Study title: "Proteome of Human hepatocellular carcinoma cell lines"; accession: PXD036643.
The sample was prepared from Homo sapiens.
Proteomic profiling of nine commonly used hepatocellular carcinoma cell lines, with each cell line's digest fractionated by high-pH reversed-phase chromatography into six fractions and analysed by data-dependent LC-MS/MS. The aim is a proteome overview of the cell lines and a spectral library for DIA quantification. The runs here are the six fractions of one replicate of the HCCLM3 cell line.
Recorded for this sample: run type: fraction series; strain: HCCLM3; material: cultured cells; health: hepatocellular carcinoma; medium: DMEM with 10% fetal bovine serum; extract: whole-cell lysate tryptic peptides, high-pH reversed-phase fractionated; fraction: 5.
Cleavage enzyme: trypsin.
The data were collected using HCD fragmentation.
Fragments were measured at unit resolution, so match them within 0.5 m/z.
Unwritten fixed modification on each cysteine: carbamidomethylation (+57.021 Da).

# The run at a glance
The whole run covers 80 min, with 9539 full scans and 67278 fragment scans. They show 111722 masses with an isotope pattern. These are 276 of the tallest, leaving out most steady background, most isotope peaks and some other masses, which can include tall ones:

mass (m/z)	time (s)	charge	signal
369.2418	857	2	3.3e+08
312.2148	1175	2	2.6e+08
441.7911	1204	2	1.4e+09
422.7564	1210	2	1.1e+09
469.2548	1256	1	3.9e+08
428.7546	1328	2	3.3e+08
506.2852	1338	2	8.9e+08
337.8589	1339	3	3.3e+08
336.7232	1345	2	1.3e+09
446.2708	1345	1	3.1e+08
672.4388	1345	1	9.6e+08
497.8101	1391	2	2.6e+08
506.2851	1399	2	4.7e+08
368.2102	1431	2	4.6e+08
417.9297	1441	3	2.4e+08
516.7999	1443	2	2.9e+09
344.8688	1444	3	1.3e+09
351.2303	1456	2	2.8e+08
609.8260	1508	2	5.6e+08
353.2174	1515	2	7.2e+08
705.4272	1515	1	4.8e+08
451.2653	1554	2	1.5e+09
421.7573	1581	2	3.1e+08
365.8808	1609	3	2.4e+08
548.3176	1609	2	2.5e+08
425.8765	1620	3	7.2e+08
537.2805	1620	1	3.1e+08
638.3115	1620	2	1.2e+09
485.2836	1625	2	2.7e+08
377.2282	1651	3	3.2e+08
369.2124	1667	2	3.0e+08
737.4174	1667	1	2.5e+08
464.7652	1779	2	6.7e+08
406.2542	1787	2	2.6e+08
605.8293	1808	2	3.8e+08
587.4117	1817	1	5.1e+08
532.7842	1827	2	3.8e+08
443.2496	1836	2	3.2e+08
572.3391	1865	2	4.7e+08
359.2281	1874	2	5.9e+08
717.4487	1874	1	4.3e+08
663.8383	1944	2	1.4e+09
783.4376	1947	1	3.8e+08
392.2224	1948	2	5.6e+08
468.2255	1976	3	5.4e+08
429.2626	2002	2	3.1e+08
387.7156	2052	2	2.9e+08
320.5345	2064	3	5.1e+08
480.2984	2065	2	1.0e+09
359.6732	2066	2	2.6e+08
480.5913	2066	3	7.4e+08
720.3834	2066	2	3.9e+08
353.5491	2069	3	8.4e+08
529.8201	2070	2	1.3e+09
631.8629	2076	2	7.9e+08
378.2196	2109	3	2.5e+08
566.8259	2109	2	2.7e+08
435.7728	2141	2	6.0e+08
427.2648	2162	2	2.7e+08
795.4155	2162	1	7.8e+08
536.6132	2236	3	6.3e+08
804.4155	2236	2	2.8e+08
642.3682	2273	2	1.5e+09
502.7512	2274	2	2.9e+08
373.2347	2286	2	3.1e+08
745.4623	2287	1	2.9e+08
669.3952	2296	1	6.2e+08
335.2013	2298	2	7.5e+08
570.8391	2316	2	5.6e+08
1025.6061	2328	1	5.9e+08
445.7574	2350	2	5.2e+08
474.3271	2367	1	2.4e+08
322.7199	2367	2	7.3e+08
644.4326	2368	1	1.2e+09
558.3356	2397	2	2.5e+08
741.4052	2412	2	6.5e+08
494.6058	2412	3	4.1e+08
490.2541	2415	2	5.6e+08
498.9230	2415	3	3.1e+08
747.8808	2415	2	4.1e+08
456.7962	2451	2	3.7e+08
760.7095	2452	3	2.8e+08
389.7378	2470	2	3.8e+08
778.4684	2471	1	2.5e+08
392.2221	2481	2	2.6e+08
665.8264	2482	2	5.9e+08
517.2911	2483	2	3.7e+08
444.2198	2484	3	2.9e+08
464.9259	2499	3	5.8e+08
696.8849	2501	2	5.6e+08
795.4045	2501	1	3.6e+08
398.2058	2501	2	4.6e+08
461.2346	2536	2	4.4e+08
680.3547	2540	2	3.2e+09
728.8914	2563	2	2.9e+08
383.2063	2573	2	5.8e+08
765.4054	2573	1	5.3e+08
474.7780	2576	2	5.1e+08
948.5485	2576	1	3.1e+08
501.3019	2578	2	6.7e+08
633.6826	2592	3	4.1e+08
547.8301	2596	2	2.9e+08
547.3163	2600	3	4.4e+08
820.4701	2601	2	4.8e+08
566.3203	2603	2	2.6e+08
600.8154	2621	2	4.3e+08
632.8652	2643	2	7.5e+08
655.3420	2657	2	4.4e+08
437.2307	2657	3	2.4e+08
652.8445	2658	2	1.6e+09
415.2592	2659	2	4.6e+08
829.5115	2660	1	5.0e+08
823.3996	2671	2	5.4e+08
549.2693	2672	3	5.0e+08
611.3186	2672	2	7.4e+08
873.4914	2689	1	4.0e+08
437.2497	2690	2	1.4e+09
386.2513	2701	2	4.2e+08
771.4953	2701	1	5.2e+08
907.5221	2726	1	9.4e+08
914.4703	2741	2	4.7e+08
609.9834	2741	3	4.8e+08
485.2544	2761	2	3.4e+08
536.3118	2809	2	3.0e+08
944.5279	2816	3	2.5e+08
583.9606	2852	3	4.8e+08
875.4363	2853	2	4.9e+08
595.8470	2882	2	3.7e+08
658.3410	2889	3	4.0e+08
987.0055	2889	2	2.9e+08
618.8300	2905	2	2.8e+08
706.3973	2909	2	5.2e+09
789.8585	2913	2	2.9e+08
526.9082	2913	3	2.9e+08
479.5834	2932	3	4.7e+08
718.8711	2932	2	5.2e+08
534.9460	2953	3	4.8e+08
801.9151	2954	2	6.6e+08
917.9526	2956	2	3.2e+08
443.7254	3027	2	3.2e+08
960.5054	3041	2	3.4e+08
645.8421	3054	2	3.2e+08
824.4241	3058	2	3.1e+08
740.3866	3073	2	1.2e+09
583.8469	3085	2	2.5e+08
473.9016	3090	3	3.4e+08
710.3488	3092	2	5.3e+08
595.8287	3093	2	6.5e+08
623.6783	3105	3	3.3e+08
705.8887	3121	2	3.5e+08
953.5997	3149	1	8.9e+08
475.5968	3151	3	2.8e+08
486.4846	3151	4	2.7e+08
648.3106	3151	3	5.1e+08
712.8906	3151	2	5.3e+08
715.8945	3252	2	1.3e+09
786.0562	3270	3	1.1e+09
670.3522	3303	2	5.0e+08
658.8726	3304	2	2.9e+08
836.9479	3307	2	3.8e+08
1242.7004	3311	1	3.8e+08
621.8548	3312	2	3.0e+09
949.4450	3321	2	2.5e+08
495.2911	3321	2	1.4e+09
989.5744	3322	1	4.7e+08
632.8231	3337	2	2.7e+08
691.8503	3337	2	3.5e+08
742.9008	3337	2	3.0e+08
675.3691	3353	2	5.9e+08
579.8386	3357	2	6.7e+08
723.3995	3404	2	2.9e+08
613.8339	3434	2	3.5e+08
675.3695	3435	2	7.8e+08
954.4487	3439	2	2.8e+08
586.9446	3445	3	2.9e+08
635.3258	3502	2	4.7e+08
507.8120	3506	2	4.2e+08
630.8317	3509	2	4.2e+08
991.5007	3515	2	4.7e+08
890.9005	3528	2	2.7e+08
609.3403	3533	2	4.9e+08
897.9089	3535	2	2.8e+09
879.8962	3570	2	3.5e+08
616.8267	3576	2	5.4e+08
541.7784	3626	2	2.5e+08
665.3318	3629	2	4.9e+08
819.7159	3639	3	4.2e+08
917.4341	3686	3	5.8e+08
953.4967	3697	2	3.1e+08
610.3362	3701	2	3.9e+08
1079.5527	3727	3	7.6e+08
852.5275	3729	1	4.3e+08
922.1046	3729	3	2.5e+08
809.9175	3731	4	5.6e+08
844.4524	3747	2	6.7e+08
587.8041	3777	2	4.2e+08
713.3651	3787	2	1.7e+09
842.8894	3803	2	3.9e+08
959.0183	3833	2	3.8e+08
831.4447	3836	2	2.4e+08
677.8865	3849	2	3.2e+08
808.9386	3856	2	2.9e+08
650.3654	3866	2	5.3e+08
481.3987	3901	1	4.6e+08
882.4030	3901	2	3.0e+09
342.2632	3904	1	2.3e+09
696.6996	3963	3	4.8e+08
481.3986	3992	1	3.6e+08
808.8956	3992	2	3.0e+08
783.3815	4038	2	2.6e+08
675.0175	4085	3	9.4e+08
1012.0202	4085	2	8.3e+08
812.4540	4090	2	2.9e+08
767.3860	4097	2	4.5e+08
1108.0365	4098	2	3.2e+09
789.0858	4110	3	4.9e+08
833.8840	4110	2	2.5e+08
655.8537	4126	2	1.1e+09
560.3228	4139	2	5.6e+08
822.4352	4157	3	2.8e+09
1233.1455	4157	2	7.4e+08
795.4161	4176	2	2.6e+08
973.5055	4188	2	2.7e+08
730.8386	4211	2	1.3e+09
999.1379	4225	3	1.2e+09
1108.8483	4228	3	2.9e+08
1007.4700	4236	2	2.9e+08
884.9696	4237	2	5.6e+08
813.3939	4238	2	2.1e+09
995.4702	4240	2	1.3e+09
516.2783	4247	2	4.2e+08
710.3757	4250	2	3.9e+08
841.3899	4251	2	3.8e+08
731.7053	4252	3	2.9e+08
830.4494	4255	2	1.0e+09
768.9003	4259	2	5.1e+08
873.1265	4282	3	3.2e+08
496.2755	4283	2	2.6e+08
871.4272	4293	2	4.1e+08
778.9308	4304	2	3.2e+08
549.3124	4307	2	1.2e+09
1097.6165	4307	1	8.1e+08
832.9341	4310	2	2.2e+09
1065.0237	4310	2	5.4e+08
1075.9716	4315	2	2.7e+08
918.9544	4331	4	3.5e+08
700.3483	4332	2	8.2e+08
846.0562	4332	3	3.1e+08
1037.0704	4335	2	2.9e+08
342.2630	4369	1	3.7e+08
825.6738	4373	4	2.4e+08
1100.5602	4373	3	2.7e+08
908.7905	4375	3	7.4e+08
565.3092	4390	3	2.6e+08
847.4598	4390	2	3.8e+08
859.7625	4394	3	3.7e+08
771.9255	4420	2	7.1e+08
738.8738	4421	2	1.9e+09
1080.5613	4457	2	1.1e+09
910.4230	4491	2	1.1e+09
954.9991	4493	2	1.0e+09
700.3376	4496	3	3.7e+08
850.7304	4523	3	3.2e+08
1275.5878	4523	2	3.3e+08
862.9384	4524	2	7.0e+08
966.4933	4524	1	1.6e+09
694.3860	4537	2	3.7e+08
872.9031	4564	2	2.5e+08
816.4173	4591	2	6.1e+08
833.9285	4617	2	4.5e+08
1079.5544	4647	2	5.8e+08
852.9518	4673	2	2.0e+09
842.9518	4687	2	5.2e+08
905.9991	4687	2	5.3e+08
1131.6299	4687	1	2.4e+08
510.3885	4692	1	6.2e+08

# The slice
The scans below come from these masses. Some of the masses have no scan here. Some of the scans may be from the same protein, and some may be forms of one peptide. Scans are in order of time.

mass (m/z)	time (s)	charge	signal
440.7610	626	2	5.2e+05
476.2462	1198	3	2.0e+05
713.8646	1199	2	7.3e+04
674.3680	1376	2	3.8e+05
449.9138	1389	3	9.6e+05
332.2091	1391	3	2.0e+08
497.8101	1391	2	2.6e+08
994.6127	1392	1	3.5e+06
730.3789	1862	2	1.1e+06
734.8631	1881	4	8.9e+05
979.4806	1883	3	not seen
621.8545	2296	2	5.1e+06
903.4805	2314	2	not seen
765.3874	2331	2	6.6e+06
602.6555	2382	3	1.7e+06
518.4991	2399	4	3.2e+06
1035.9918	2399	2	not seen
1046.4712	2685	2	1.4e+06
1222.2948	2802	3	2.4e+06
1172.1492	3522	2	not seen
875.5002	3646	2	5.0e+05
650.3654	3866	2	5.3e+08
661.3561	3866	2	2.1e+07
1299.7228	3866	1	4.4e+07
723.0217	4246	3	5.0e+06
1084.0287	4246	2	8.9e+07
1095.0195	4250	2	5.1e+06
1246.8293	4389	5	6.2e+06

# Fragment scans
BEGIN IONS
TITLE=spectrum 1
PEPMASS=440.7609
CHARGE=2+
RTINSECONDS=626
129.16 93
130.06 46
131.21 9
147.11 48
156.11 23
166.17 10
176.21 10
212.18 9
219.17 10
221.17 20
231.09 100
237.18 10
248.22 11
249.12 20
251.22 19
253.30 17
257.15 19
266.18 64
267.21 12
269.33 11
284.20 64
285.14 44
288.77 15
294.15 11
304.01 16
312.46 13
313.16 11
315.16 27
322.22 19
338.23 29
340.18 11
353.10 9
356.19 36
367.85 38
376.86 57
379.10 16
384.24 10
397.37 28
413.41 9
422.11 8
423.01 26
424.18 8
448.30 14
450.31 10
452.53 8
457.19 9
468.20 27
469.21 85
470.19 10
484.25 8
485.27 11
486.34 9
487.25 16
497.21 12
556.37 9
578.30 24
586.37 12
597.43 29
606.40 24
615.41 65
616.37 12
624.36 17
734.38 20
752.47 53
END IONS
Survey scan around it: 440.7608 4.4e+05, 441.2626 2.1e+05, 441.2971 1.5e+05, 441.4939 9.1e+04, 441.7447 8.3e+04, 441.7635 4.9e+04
Best candidate: KHFALHK (confidence 99%)
Source protein: Alpha-mannosidase 2 (MAN2A1, Q16706)
Labelled peaks: {"y1-H2O": 129.16, "y1": 147.11, "b2-H2O": 248.22, "b2-NH3": 249.12, "b2": 266.18, "y2": 284.20, "b6²⁺": 367.85, "y6²⁺": 376.86, "y3": 397.37, "y4": 468.20, "b4": 484.25, "b5": 597.43, "y5": 615.41, "y5 iso1": 616.37, "b6": 734.38, "y6": 752.47}

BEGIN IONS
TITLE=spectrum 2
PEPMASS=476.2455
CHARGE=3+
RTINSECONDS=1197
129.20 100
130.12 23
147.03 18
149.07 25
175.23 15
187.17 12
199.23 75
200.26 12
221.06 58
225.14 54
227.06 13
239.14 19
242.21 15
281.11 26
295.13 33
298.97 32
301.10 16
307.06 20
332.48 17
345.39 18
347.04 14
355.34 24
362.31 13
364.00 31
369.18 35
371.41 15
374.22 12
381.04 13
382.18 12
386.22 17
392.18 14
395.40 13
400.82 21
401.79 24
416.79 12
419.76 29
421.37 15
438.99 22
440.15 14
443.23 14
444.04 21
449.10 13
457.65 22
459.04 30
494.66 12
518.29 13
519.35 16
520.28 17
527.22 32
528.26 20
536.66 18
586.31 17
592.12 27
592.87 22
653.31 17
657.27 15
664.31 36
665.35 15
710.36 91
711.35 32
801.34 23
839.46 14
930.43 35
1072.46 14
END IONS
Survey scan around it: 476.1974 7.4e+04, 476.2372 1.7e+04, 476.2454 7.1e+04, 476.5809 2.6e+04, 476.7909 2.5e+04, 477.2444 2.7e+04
Best candidate: LIQGTIHHYGCK (confidence 99%)
Source protein: Protection of telomeres protein 1 (POT1, Q9NUX5)
Labelled peaks: {"y1-H2O": 129.20, "y1": 147.03, "a2": 199.23, "y2": 307.06, "b3 or b9³⁺": 355.34, "y3": 364.00, "y7²⁺": 457.65, "y4": 527.22, "y9²⁺": 536.66, "y11²⁺": 657.27, "y5": 664.31, "y5 iso1": 665.35, "y6": 801.34, "y9": 1072.46}

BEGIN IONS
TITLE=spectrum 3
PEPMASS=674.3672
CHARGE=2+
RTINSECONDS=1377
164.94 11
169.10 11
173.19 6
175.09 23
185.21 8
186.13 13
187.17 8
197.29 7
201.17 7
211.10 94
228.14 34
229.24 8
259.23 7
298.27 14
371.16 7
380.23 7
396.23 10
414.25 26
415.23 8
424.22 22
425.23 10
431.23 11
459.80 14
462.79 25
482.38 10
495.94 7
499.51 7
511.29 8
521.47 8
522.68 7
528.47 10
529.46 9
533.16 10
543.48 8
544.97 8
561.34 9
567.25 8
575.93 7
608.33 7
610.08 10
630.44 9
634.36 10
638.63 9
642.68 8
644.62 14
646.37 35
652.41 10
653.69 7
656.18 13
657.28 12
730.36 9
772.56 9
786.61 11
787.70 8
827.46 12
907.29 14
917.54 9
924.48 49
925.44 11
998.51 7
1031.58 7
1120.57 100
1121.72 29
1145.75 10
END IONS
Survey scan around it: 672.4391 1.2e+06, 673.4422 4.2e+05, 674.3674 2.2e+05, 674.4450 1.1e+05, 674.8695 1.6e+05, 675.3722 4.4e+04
Best candidate: ARPVPPPAMNAAR (confidence 99%)
Source protein: Isoform 2 of Phosphoribosyl pyrophosphate synthase-associated protein 1 (PRPSAP1, Q14558-2)
Labelled peaks: {"y1": 175.09, "b2-NH3": 211.10, "b2": 228.14, "a4": 396.23, "y4-NH3 or y8²⁺": 414.25, "b4": 424.22, "y4": 431.23, "y9²⁺": 462.79, "b5": 521.47, "y7": 730.36, "y8": 827.46, "b9": 917.54, "y9": 924.48, "y9 iso1": 925.44, "b10": 1031.58, "y11": 1120.57, "y11 iso1": 1121.72}

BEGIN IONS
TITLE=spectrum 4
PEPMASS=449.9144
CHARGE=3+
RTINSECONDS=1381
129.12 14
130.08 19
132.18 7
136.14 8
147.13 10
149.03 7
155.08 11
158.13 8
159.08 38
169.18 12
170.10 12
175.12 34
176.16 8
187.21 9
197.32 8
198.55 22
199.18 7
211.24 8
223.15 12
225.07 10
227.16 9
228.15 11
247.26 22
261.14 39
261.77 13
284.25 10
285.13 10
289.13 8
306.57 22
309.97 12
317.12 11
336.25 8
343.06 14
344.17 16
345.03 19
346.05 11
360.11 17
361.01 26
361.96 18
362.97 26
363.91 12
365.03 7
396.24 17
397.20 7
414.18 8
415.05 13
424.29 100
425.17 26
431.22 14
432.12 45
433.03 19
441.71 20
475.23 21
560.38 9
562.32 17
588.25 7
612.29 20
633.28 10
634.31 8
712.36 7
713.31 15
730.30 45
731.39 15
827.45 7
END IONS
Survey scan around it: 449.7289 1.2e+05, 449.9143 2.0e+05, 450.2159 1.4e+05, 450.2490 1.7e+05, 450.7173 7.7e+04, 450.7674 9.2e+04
Same neutral mass as scan 3, in a different charge state and at about the same time. Recurring here: that scan's b2, b4, y1, y4, y7 and y8.
Best candidate: ARPVPPPAMNAAR (confidence 99%)
Source protein: Isoform 2 of Phosphoribosyl pyrophosphate synthase-associated protein 1 (PRPSAP1, Q14558-2)
Labelled peaks: {"y1-NH3": 158.13, "y3²⁺": 159.08, "y1": 175.12, "b2": 228.15, "b5²⁺": 261.14, "b6²⁺": 309.97, "y3 or y6²⁺": 317.12, "b4": 424.29, "b4 iso1": 425.17, "y4": 431.22, "y5": 562.32, "y6": 633.28, "y7": 730.30, "y7 iso1": 731.39, "y8": 827.45}

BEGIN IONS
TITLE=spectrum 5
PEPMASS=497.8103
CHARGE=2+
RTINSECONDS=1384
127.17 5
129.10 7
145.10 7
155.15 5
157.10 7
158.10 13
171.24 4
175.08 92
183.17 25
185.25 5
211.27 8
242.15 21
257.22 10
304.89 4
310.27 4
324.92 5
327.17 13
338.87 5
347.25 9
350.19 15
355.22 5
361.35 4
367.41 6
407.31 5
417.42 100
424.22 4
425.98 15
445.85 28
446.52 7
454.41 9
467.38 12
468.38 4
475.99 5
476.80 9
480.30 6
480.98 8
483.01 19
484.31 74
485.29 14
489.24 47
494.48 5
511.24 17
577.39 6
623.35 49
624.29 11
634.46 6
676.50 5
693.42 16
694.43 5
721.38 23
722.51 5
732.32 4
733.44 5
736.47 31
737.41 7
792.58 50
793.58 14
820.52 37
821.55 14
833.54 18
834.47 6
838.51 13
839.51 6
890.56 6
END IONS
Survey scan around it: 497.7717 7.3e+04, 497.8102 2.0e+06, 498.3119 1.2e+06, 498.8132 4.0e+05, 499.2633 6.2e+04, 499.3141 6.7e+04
Best candidate: QILKHLSR (confidence 60%); QLLSKHLR (confidence 10%); PGLPRLSVR (confidence 5%)
Another sequence also explains some of the peaks.
Source protein: Bridge-like lipid transfer protein family member 3B (BLTP3B, A0JNW5) (or a close relative), if the peptide is right
Labelled peaks (best match): {"y1-H2O": 157.10, "y1-NH3": 158.10, "y1": 175.08, "b2": 242.15, "a3": 327.17, "b3": 355.22, "parent-H2O²⁺": 489.24, "b6": 733.44, "y6-NH3": 736.47, "y6-NH3 iso1": 737.41, "b7": 820.52, "b7 iso1": 821.55}

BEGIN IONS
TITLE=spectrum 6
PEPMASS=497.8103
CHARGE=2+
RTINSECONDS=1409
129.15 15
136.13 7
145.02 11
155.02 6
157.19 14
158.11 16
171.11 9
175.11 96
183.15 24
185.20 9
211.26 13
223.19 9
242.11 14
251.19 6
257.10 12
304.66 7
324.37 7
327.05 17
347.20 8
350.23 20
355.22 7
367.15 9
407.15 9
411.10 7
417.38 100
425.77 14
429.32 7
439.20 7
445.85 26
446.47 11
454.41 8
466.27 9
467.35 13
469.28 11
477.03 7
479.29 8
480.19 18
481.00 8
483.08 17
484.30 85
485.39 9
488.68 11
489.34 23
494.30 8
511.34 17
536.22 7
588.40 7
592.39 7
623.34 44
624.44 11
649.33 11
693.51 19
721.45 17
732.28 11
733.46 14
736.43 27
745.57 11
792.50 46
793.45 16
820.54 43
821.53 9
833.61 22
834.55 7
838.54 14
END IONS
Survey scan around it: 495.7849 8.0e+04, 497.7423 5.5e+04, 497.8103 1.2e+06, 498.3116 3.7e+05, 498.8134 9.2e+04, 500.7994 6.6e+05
Best candidate: QILKHLSR (confidence 85%)
Source protein: Bridge-like lipid transfer protein family member 3B (BLTP3B, A0JNW5) (or a close relative)
Labelled peaks: {"y1-H2O": 157.19, "y1-NH3": 158.11, "y1": 175.11, "b2": 242.11, "b3": 355.22, "b4-NH3": 466.27, "parent-H2O²⁺": 488.68, "y4-H2O": 494.30, "a5": 592.39, "y5-NH3": 623.34, "y5-NH3 iso1": 624.44, "b6": 733.46, "y6-NH3": 736.43, "a7": 792.50, "b7": 820.54, "b7 iso1": 821.53}

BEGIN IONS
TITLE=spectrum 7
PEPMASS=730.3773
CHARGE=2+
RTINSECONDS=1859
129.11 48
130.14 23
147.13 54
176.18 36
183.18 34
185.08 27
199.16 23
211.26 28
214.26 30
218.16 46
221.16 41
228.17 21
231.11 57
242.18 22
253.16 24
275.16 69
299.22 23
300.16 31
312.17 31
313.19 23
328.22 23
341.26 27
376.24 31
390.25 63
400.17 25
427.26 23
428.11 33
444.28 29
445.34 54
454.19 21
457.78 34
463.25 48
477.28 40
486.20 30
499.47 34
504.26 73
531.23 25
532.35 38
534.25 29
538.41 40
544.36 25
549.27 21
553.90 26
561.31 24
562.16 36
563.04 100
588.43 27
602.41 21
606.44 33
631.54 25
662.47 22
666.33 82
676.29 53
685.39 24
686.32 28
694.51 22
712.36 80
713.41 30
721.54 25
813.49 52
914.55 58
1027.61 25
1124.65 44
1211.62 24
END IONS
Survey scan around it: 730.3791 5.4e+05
Best candidate: FTSPLTHNVSGTAK (confidence 99%)
Source protein: GDP-fucose transporter 1 (SLC35C1, Q96A29)
Labelled peaks: {"y1-H2O": 129.11, "y1": 147.13, "y2": 218.16, "a2": 221.16, "b2-H2O": 231.11, "y4": 376.24, "y9²⁺": 457.78, "y5": 463.25, "b9²⁺": 499.47, "y6-H2O": 544.36, "y11-H2O²⁺": 553.90, "y11²⁺": 563.04, "y12²⁺": 606.44, "y7": 676.29, "parent-H2O²⁺": 721.54, "y8": 813.49, "y9": 914.55, "y10": 1027.61, "y11": 1124.65, "y12": 1211.62}

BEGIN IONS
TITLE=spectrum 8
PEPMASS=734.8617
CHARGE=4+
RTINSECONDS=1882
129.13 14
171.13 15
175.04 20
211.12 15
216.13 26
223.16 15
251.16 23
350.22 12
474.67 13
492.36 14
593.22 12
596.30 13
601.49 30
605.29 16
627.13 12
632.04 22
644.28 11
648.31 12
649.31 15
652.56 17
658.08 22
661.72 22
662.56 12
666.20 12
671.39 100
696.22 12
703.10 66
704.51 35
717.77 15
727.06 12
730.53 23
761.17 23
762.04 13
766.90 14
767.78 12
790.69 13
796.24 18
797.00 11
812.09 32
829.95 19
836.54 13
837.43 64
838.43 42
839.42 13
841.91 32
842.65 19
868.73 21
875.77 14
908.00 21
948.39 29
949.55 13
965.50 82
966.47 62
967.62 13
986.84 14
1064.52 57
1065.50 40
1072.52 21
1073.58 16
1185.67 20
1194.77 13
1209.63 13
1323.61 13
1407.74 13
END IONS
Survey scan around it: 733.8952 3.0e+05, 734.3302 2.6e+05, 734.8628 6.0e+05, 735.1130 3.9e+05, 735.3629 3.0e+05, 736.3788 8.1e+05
Best candidate: TNPTHSATRPQQTSDLHVQGNSSGIFR (confidence 99%)
Source protein: Holliday junction recognition protein (HJURP, Q8NCD3)
Labelled peaks: {"y1": 175.04, "b2": 216.13, "y4": 492.36, "b11²⁺": 596.30, "y11²⁺": 601.49, "y6-H2O": 648.31, "y6-NH3": 649.31, "parent-H2O⁴⁺": 730.53, "y22³⁺": 796.24, "b15²⁺": 812.09, "y8": 837.43, "y8 iso1": 838.43, "y23³⁺": 841.91, "b16²⁺": 868.73, "y24³⁺": 875.77, "y25³⁺": 908.00, "b9-H2O or y9-NH3": 948.39, "y9": 965.50, "b18²⁺": 986.84, "y10": 1064.52, "y10 iso1": 1065.50}

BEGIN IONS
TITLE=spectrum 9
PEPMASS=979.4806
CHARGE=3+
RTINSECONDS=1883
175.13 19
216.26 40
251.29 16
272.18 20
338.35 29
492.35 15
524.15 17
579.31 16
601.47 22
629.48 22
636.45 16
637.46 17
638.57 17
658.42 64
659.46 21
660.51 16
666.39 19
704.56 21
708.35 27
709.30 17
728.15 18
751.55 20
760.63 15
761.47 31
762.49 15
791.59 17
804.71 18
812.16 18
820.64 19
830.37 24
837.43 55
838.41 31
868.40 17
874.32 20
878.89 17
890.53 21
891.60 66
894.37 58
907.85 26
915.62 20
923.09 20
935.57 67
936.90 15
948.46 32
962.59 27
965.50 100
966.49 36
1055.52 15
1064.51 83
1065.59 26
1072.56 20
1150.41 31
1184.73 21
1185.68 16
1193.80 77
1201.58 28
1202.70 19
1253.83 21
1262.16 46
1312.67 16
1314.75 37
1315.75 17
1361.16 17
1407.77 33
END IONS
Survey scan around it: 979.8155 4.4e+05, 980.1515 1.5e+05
The same neutral mass as scan 8, at another charge and at about the same time. Shared peaks include scan 8's b16²⁺, y1, y4, y8, y9, y10, y11²⁺ and y25³⁺.
Best candidate: TNPTHSATRPQQTSDLHVQGNSSGIFR (confidence 99%)
Source protein: Holliday junction recognition protein (HJURP, Q8NCD3)
Labelled peaks: {"y1": 175.13, "b2": 216.26, "y4": 492.35, "y5": 579.31, "y11²⁺": 601.47, "y6": 666.39, "b15²⁺": 812.16, "y8": 837.43, "y8 iso1": 838.41, "b16²⁺": 868.40, "y25³⁺": 907.85, "b17²⁺": 936.90, "b9-H2O or y9-NH3": 948.46, "y9": 965.50, "y10": 1064.51, "y10 iso1": 1065.59, "y21²⁺": 1150.41, "y22²⁺": 1193.80, "y11": 1201.58, "y11 iso1": 1202.70, "y23²⁺": 1262.16, "y24²⁺": 1312.67, "y12": 1314.75, "y12 iso1": 1315.75, "y25²⁺": 1361.16}

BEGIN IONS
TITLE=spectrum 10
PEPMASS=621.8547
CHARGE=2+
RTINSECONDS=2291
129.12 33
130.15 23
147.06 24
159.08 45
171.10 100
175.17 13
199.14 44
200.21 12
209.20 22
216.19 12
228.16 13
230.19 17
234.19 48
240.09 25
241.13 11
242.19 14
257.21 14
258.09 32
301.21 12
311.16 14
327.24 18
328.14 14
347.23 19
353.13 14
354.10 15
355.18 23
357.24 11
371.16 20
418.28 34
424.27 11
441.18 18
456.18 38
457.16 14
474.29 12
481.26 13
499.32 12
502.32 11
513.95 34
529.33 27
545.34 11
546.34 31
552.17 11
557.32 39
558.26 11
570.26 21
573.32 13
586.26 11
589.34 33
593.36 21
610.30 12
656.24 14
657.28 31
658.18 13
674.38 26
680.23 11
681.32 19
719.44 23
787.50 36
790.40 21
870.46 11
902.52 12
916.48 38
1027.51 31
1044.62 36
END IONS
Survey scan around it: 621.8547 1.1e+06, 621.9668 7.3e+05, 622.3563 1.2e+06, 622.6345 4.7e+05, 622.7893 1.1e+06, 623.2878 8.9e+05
Best candidate: VVQELQQAISK (confidence 99%)
Source protein: Elongation factor 1-delta (EEF1D, P29692)
Labelled peaks: {"y1-H2O": 129.12, "y1": 147.06, "a2": 171.10, "b2": 199.14, "y2-H2O": 216.19, "y2": 234.19, "b3": 327.24, "y3": 347.23, "y4": 418.28, "b4": 456.18, "b4 iso1": 457.16, "y5-NH3": 529.33, "y5": 546.34, "y6": 674.38, "y7": 787.50, "y8": 916.48, "y9": 1044.62}

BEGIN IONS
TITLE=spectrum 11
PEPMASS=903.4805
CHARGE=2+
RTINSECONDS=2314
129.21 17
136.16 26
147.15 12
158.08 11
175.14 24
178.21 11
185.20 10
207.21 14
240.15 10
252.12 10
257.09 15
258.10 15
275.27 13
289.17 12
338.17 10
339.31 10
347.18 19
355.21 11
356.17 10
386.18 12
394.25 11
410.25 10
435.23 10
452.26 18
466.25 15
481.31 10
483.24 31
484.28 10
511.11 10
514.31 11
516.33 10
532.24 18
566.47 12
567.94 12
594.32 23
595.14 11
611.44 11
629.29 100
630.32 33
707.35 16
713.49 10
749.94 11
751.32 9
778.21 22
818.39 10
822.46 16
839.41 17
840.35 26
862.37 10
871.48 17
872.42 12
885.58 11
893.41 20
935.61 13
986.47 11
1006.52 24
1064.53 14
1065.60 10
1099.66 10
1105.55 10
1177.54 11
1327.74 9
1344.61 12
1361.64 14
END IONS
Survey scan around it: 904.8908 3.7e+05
Best candidate: IATGHNIIDELPPCKK (confidence 99%)
Source protein: Synaptophysin-like protein 1 (SYPL1, Q16563)
Labelled peaks: {"y1": 147.15, "b2": 185.20, "a3 or y2-NH3": 258.10, "y2": 275.27, "y3": 435.23, "a5": 452.26, "y4-H2O": 514.31, "y4": 532.24, "b6": 594.32, "b6 iso1": 595.14, "y5": 629.29, "y5 iso1": 630.32, "b7": 707.35, "y7": 871.48, "b9": 935.61, "y8": 986.47, "b10": 1064.53, "b10 iso1": 1065.60, "y9": 1099.66, "b11": 1177.54}

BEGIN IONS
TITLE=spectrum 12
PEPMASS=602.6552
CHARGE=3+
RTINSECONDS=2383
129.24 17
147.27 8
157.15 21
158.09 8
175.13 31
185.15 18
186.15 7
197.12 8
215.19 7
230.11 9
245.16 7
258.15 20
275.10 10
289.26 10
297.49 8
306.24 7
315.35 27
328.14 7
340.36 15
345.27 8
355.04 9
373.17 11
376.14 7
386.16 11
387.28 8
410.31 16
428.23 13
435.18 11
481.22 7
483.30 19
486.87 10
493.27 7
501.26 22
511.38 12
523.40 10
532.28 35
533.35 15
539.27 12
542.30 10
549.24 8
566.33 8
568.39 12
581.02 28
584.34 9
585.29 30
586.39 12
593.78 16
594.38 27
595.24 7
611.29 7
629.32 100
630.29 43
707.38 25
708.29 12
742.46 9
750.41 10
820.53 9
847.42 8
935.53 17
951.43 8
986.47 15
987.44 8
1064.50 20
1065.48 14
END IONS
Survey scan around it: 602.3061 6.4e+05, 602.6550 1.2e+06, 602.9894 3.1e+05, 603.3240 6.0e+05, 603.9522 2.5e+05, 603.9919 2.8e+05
Same neutral mass as scan 11, at another charge. The peaks in common include that scan's b7, b9, b10, y2, y3, y4, y5 and y8.
Best candidate: IATGHNIIDELPPCKK (confidence 99%)
Source protein: Synaptophysin-like protein 1 (SYPL1, Q16563)
Labelled peaks: {"a2": 157.15, "b2": 185.15, "a3 or y2-NH3": 258.15, "y2": 275.10, "y5²⁺": 315.35, "y3": 435.18, "y4": 532.28, "y4 iso1": 533.35, "a6": 566.33, "b6": 594.38, "b6 iso1": 595.24, "y5-H2O": 611.29, "y5": 629.32, "y5 iso1": 630.29, "b7": 707.38, "b7 iso1": 708.29, "y6": 742.46, "b8": 820.53, "y15²⁺": 847.42, "b9": 935.53, "y8": 986.47, "y8 iso1": 987.44, "b10": 1064.50, "b10 iso1": 1065.48}

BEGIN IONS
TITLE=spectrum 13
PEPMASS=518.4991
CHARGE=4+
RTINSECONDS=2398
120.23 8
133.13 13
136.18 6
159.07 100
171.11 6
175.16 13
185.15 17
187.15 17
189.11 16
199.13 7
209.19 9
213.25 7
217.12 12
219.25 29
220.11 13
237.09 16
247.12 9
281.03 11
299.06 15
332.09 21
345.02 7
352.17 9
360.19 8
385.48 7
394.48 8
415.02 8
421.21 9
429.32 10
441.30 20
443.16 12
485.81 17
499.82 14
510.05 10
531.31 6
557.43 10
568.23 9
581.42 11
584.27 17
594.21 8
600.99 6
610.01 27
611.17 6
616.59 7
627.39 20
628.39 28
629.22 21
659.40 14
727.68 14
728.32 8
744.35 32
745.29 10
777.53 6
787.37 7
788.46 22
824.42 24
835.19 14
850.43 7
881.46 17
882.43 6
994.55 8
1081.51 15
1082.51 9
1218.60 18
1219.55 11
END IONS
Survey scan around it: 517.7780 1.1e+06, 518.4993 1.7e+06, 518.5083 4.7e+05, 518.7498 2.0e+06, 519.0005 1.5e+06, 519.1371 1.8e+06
Best candidate: SVSEDVHVHSLHCYFVR (confidence 99%)
Source protein: Acyl-coenzyme A thioesterase 8 (ACOT8, O14734)
Labelled peaks: {"imm. F": 120.23, "imm. Y": 136.18, "a2": 159.07, "y1": 175.16, "b2": 187.15, "y3": 421.21, "y6²⁺": 441.30, "y11³⁺": 485.81, "y4": 584.27, "y9-H2O²⁺": 600.99, "y9²⁺": 610.01, "y10²⁺": 659.40, "y11²⁺": 728.32, "y5": 744.35, "y5 iso1": 745.29, "y12²⁺": 777.53, "y13²⁺": 835.19, "y6": 881.46, "y6 iso1": 882.43, "y7": 994.55, "y8": 1081.51, "y8 iso1": 1082.51, "y9": 1218.60, "y9 iso1": 1219.55}

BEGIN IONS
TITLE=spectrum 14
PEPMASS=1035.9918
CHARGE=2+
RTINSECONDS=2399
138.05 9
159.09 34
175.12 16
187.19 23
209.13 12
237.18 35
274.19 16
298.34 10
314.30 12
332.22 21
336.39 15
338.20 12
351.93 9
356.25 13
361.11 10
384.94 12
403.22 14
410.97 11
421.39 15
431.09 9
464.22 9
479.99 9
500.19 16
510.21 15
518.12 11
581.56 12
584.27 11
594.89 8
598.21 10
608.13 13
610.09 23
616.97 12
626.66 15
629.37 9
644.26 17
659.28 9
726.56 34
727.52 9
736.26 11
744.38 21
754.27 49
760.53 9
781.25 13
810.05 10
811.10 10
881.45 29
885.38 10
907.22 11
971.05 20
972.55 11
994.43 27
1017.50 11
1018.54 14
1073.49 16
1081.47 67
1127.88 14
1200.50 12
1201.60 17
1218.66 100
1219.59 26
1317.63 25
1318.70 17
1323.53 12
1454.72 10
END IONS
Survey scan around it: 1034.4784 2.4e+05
Same neutral mass as scan 13, at another charge and at about the same time. Shared peaks include that scan's y4, y5, y6, y7, y8, y9, y9²⁺ and y10²⁺.
Best candidate: SVSEDVHVHSLHCYFVR (confidence 99%)
Source protein: Acyl-coenzyme A thioesterase 8 (ACOT8, O14734)
Labelled peaks: {"a2": 159.09, "y1": 175.12, "b2": 187.19, "b3 or y2": 274.19, "b4": 403.22, "y3": 421.39, "b5-H2O": 500.19, "b5": 518.12, "y4": 584.27, "y9²⁺": 610.09, "y10²⁺": 659.28, "b7-H2O": 736.26, "y5": 744.38, "b7": 754.27, "y6": 881.45, "b9-H2O": 972.55, "y7": 994.43, "y8": 1081.47, "y9-NH3": 1201.60, "y9": 1218.66, "y9 iso1": 1219.59, "y10": 1317.63, "y10 iso1": 1318.70, "y11": 1454.72}

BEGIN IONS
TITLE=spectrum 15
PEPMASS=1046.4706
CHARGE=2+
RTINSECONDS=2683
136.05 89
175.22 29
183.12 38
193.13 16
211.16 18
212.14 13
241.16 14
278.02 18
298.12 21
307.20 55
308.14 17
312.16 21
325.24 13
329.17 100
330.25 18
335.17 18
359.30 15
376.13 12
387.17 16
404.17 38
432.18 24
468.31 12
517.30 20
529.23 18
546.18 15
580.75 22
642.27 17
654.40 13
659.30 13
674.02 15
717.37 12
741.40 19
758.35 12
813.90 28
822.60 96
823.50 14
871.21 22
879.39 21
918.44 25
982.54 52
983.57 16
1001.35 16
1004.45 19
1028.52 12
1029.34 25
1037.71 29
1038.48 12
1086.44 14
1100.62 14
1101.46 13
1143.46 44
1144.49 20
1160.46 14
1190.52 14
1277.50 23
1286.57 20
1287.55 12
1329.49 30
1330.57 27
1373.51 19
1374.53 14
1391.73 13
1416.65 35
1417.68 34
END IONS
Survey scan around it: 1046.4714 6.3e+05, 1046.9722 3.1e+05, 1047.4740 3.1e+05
Best candidate: GGGYNPLSGEGGGACSWRPGR (confidence 99%)
Source protein: Selenoprotein S (SELENOS, Q9BQE4)
Labelled peaks: {"imm. Y": 136.05, "y1": 175.22, "a4": 307.20, "y3-NH3": 312.16, "y3": 329.17, "b4": 335.17, "b5-NH3": 432.18, "y4-NH3": 468.31, "b6-NH3": 529.23, "b6": 546.18, "y11²⁺": 580.75, "b7-NH3": 642.27, "y5-NH3": 654.40, "b7": 659.30, "y13²⁺": 674.02, "y14²⁺": 717.37, "y6-NH3": 741.40, "y6": 758.35, "y16²⁺": 822.60, "y17²⁺": 879.39, "y7": 918.44, "b12-H2O or y9-H2O": 1028.52, "b12-NH3 or y9-NH3": 1029.34, "parent-H2O²⁺": 1037.71, "b13-NH3 or y10-NH3": 1086.44, "y11": 1160.46, "y13-NH3": 1329.49, "y13-NH3 iso1": 1330.57, "y14-NH3": 1416.65, "y14-NH3 iso1": 1417.68}

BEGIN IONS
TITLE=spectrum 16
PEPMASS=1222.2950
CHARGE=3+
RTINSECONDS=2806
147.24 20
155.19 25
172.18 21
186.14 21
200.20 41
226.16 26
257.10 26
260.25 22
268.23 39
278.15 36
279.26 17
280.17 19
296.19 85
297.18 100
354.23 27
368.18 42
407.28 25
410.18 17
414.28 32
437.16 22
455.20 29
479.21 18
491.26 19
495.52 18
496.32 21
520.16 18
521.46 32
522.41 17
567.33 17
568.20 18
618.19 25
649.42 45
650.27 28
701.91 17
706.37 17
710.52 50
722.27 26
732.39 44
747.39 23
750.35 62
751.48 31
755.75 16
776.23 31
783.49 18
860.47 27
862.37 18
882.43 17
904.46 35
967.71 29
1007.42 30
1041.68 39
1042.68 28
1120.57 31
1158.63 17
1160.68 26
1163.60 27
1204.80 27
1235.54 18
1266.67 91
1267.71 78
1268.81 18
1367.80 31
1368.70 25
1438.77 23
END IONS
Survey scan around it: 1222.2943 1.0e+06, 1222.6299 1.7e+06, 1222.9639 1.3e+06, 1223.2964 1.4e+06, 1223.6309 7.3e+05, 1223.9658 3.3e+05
Best candidate: QAPPTPQQTPSTQAQGLPAQAQATPQHQQQLFLK (confidence 90%)
Source protein: AP2-associated protein kinase 1 (AAK1, Q2M2I8)
Labelled peaks: {"y1": 147.24, "a2": 172.18, "b2": 200.20, "y2": 260.25, "b3-NH3": 280.17, "b3": 297.18, "y3": 407.28, "y4": 520.16, "y8²⁺": 521.46, "y6": 776.23, "y7": 904.46, "y17²⁺": 967.71, "y8": 1041.68, "y8 iso1": 1042.68, "y10": 1266.67, "y10 iso1": 1267.71, "y11": 1367.80, "y11 iso1": 1368.70, "y12": 1438.77}

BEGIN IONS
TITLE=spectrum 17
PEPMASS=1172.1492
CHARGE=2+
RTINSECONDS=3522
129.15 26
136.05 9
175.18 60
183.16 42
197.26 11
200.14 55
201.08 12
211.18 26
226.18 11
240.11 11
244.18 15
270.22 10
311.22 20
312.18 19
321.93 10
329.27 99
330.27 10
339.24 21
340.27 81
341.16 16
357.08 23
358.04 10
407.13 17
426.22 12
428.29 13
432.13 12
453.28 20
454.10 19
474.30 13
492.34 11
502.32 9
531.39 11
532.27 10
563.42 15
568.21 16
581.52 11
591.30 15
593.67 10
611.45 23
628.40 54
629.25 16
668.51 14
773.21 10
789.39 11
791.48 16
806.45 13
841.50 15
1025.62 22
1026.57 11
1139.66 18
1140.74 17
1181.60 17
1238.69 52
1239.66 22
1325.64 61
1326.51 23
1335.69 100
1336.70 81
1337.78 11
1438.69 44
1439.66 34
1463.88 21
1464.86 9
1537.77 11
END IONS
Best candidate: AQEVPIEIKPVNPSPLSQLQR (confidence 99%)
Source protein: Acyl-coenzyme A thioesterase 8 (ACOT8, O14734)
Labelled peaks: {"y1": 175.18, "b2-NH3": 183.16, "b2": 200.14, "b3-H2O": 311.22, "b3": 329.27, "b4": 428.29, "y12²⁺": 668.51, "y7": 841.50, "y9": 1025.62, "y9 iso1": 1026.57, "y10": 1139.66, "y11": 1238.69, "y11 iso1": 1239.66, "y12": 1335.69, "y12 iso1": 1336.70, "y13": 1463.88, "y13 iso1": 1464.86}

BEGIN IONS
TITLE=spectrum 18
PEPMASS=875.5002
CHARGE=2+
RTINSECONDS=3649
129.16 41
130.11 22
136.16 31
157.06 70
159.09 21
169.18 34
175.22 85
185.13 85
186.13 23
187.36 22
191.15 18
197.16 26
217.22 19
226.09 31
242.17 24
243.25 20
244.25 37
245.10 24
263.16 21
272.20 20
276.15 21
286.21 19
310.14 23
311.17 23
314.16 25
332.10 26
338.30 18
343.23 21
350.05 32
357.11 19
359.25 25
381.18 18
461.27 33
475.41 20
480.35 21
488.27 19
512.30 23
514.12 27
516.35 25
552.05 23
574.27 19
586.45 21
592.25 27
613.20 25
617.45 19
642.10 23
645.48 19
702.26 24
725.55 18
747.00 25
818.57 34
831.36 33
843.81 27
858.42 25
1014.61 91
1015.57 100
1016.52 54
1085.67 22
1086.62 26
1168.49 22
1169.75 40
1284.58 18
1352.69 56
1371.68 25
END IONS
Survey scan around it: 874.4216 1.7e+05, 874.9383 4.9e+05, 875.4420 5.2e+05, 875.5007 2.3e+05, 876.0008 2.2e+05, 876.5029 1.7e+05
Best candidate: LAGRPQLAAALAEEALR (confidence 99%)
Source protein: tRNA (guanosine(18)-2'-O)-methyltransferase TARBP1 (TARBP1, Q13395)
Labelled peaks: {"a2": 157.06, "y1": 175.22, "b2": 185.13, "b3": 242.17, "y3": 359.25, "b4-NH3": 381.18, "b10²⁺": 475.41, "y4": 488.27, "y5": 617.45, "y10": 1014.61, "y13": 1352.69}

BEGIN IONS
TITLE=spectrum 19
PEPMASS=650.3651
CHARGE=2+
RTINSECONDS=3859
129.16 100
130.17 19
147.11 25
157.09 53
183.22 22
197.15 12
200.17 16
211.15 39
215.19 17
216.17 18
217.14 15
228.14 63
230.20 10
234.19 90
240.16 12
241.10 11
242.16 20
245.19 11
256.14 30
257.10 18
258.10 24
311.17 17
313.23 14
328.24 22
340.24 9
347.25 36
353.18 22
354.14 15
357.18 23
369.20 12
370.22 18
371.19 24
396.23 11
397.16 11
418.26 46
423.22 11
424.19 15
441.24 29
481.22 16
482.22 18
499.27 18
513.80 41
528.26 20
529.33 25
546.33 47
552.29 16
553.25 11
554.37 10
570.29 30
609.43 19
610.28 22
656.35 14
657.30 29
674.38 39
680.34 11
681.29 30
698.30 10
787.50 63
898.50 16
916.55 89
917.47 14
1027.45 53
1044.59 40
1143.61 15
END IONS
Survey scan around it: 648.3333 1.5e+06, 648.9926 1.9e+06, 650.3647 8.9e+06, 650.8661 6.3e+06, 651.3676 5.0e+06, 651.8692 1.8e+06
Against scan 10, this peptide measures about 57.02 Da heavier. The peaks in common include that scan's y2, y3, y4, y5, y6, y7, y8 and y9. Moved by the same mass: that scan's b2 to 256.14 (b3 here).
Best candidate: GVVQELQQAISK (confidence 99%)
Source protein: Elongation factor 1-delta (EEF1D, P29692)
Labelled peaks: {"a2": 129.16, "y1": 147.11, "b2": 157.09, "y2-H2O": 216.17, "a3": 228.14, "y2": 234.19, "b3": 256.14, "y3": 347.25, "y4": 418.26, "y5-NH3": 529.33, "y5": 546.33, "b6-NH3": 609.43, "y6-H2O": 656.35, "y6": 674.38, "y7": 787.50, "y8-H2O": 898.50, "y8": 916.55, "y8 iso1": 917.47, "y9": 1044.59, "y10": 1143.61}

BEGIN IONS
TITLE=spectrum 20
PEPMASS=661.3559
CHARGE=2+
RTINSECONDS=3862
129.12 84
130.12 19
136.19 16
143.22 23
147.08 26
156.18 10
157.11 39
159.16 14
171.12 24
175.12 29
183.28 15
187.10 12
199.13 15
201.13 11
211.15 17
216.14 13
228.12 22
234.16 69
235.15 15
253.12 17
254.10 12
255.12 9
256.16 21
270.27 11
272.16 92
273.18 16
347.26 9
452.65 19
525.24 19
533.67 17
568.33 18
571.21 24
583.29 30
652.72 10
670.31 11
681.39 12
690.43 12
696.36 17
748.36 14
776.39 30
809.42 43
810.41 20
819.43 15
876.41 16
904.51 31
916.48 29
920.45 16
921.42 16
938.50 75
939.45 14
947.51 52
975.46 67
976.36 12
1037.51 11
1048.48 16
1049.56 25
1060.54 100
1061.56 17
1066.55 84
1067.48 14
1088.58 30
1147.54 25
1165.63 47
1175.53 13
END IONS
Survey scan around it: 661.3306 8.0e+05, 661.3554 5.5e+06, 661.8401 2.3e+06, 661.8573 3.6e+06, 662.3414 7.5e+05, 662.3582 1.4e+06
Best candidate: unassigned

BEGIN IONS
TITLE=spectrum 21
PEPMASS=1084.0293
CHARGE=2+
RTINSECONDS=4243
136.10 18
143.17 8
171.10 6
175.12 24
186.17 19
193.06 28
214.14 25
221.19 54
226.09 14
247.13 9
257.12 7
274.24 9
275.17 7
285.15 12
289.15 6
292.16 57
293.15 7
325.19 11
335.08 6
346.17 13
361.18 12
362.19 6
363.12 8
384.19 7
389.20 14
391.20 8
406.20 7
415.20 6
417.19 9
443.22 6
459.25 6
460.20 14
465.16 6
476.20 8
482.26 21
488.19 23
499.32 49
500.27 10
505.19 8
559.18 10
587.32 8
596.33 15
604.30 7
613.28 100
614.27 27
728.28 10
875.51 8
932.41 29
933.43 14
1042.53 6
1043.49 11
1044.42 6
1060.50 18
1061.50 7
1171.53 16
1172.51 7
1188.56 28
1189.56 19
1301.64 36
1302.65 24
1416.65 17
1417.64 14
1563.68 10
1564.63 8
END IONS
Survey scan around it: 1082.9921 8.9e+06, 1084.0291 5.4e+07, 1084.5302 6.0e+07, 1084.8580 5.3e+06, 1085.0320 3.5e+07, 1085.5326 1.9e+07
Best candidate: GYAVNVFDIQQGFDNPQVR (confidence 99%)
Source protein: Sterol-4-alpha-carboxylate 3-dehydrogenase, decarboxylating (NSDHL, Q15738)
Labelled peaks: {"imm. Y": 136.10, "y1": 175.12, "a2": 193.06, "b2": 221.19, "y2-NH3": 257.12, "y2": 274.24, "b3": 292.16, "a4": 363.12, "y3-H2O": 384.19, "b4": 391.20, "y4-NH3": 482.26, "b5-NH3": 488.19, "y4": 499.32, "y4 iso1": 500.27, "b5": 505.19, "b6-NH3": 587.32, "y5-NH3": 596.33, "b6": 604.30, "y5": 613.28, "y5 iso1": 614.27, "y6": 728.28, "y7": 875.51, "y8": 932.41, "y8 iso1": 933.43, "y9-H2O": 1042.53, "y9-NH3": 1043.49, "y9-NH3 iso1": 1044.42, "y9": 1060.50, "y9 iso1": 1061.50, "y10-NH3": 1171.53, "y10-NH3 iso1": 1172.51, "y10": 1188.56, "y10 iso1": 1189.56, "y11": 1301.64, "y11 iso1": 1302.65, "y12": 1416.65, "y12 iso1": 1417.64, "y13": 1563.68, "y13 iso1": 1564.63}

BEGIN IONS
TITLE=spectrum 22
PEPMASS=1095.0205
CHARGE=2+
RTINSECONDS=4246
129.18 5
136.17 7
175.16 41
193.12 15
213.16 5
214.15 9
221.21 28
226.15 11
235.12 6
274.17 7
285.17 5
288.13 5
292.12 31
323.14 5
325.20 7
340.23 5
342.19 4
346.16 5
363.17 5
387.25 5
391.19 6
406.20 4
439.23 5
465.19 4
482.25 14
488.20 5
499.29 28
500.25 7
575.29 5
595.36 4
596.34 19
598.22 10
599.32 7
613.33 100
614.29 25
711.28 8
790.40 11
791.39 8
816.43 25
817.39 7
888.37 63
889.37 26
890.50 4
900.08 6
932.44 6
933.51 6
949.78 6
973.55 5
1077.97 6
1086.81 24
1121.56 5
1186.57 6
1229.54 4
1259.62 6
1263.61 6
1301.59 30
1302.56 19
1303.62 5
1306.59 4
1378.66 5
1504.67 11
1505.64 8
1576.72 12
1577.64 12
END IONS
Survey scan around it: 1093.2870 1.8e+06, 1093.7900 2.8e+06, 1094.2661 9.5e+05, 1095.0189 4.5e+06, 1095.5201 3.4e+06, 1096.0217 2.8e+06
Compared with scan 21, the neutral mass is about 21.98 Da heavier. Recurring here: that scan's b2, b3, b4, y1, y4, y5, y8 and y11.
Best candidate: GYAVNVFDIQQGFDNPQVR, carrying a sodium ion in place of a proton (+21.982 Da) at an undetermined site (confidence 90%)
Source protein: Sterol-4-alpha-carboxylate 3-dehydrogenase, decarboxylating (NSDHL, Q15738)
Labelled peaks: {"imm. Y": 136.17, "y1": 175.16, "a2": 193.12, "b2": 221.21, "b3": 292.12, "a4": 363.17, "b4": 391.19, "y4-NH3": 482.25, "b5-NH3": 488.20, "y4": 499.29, "y4 iso1": 500.25, "y5-H2O": 595.36, "y5-NH3": 596.34, "y5": 613.33, "y5 iso1": 614.29, "b8": 888.37, "b8 iso1": 889.37, "y15²⁺": 900.08, "y8": 932.44, "a9": 973.55, "a11": 1229.54, "y11": 1301.59, "y11 iso1": 1302.56, "b14": 1576.72, "b14 iso1": 1577.64}

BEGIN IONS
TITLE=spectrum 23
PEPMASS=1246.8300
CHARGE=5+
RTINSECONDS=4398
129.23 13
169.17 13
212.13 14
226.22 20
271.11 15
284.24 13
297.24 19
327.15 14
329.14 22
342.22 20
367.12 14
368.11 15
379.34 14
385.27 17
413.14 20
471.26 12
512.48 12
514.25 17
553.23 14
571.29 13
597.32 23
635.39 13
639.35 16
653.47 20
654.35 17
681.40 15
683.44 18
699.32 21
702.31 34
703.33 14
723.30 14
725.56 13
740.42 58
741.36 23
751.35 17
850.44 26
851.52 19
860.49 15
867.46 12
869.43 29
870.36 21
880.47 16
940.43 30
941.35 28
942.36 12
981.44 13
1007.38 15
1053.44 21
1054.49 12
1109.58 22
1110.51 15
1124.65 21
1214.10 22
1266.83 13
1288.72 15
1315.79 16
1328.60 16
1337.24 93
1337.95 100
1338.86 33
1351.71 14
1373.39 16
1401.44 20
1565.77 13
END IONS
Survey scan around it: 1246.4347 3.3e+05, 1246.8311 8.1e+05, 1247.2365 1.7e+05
Best candidate: no reliable match

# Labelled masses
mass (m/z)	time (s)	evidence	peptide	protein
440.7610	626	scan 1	KHFALHK	MAN2A1
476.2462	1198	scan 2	LIQGTIHHYGCK	POT1
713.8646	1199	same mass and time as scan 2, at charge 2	LIQGTIHHYGCK	POT1
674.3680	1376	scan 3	ARPVPPPAMNAAR	PRPSAP1
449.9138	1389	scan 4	ARPVPPPAMNAAR	PRPSAP1
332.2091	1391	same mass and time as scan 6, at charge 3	QILKHLSR	BLTP3B (or a close relative)
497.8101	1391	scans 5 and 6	QILKHLSR	BLTP3B (or a close relative)
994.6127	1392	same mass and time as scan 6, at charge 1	QILKHLSR	BLTP3B (or a close relative)
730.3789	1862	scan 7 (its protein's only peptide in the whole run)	FTSPLTHNVSGTAK	SLC35C1 (rests on one peptide)
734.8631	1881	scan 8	TNPTHSATRPQQTSDLHVQGNSSGIFR	HJURP
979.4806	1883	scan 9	TNPTHSATRPQQTSDLHVQGNSSGIFR	HJURP
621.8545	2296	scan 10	VVQELQQAISK	EEF1D
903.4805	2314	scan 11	IATGHNIIDELPPCKK	SYPL1
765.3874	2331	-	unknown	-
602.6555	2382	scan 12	IATGHNIIDELPPCKK	SYPL1
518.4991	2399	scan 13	SVSEDVHVHSLHCYFVR	ACOT8
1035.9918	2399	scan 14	SVSEDVHVHSLHCYFVR	ACOT8
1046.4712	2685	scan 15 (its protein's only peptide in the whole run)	GGGYNPLSGEGGGACSWRPGR	SELENOS (rests on one peptide)
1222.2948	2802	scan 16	QAPPTPQQTPSTQAQGLPAQAQATPQHQQQLFLK	AAK1
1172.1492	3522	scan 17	AQEVPIEIKPVNPSPLSQLQR	ACOT8
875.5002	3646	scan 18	LAGRPQLAAALAEEALR	TARBP1
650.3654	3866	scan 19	GVVQELQQAISK	EEF1D
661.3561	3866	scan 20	unknown	-
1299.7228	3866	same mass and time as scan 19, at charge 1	GVVQELQQAISK	EEF1D
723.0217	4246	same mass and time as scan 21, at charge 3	GYAVNVFDIQQGFDNPQVR	NSDHL
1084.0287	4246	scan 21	GYAVNVFDIQQGFDNPQVR	NSDHL
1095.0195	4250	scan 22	GYAVNVFDIQQGFDNPQVR + a sodium ion in place of a proton (+21.982 Da) (site open)	NSDHL
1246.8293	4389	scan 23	unknown	-

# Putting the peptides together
- Scans 10 and 19: 2 peptides of Elongation factor 1-delta (EEF1D, P29692). These scans cover residues 96-107 of its 281 residues.
- Scans 13, 14 and 17: 2 peptides of Acyl-coenzyme A thioesterase 8 (ACOT8, O14734). These scans cover residues 70-86 and 180-200 of its 319 residues.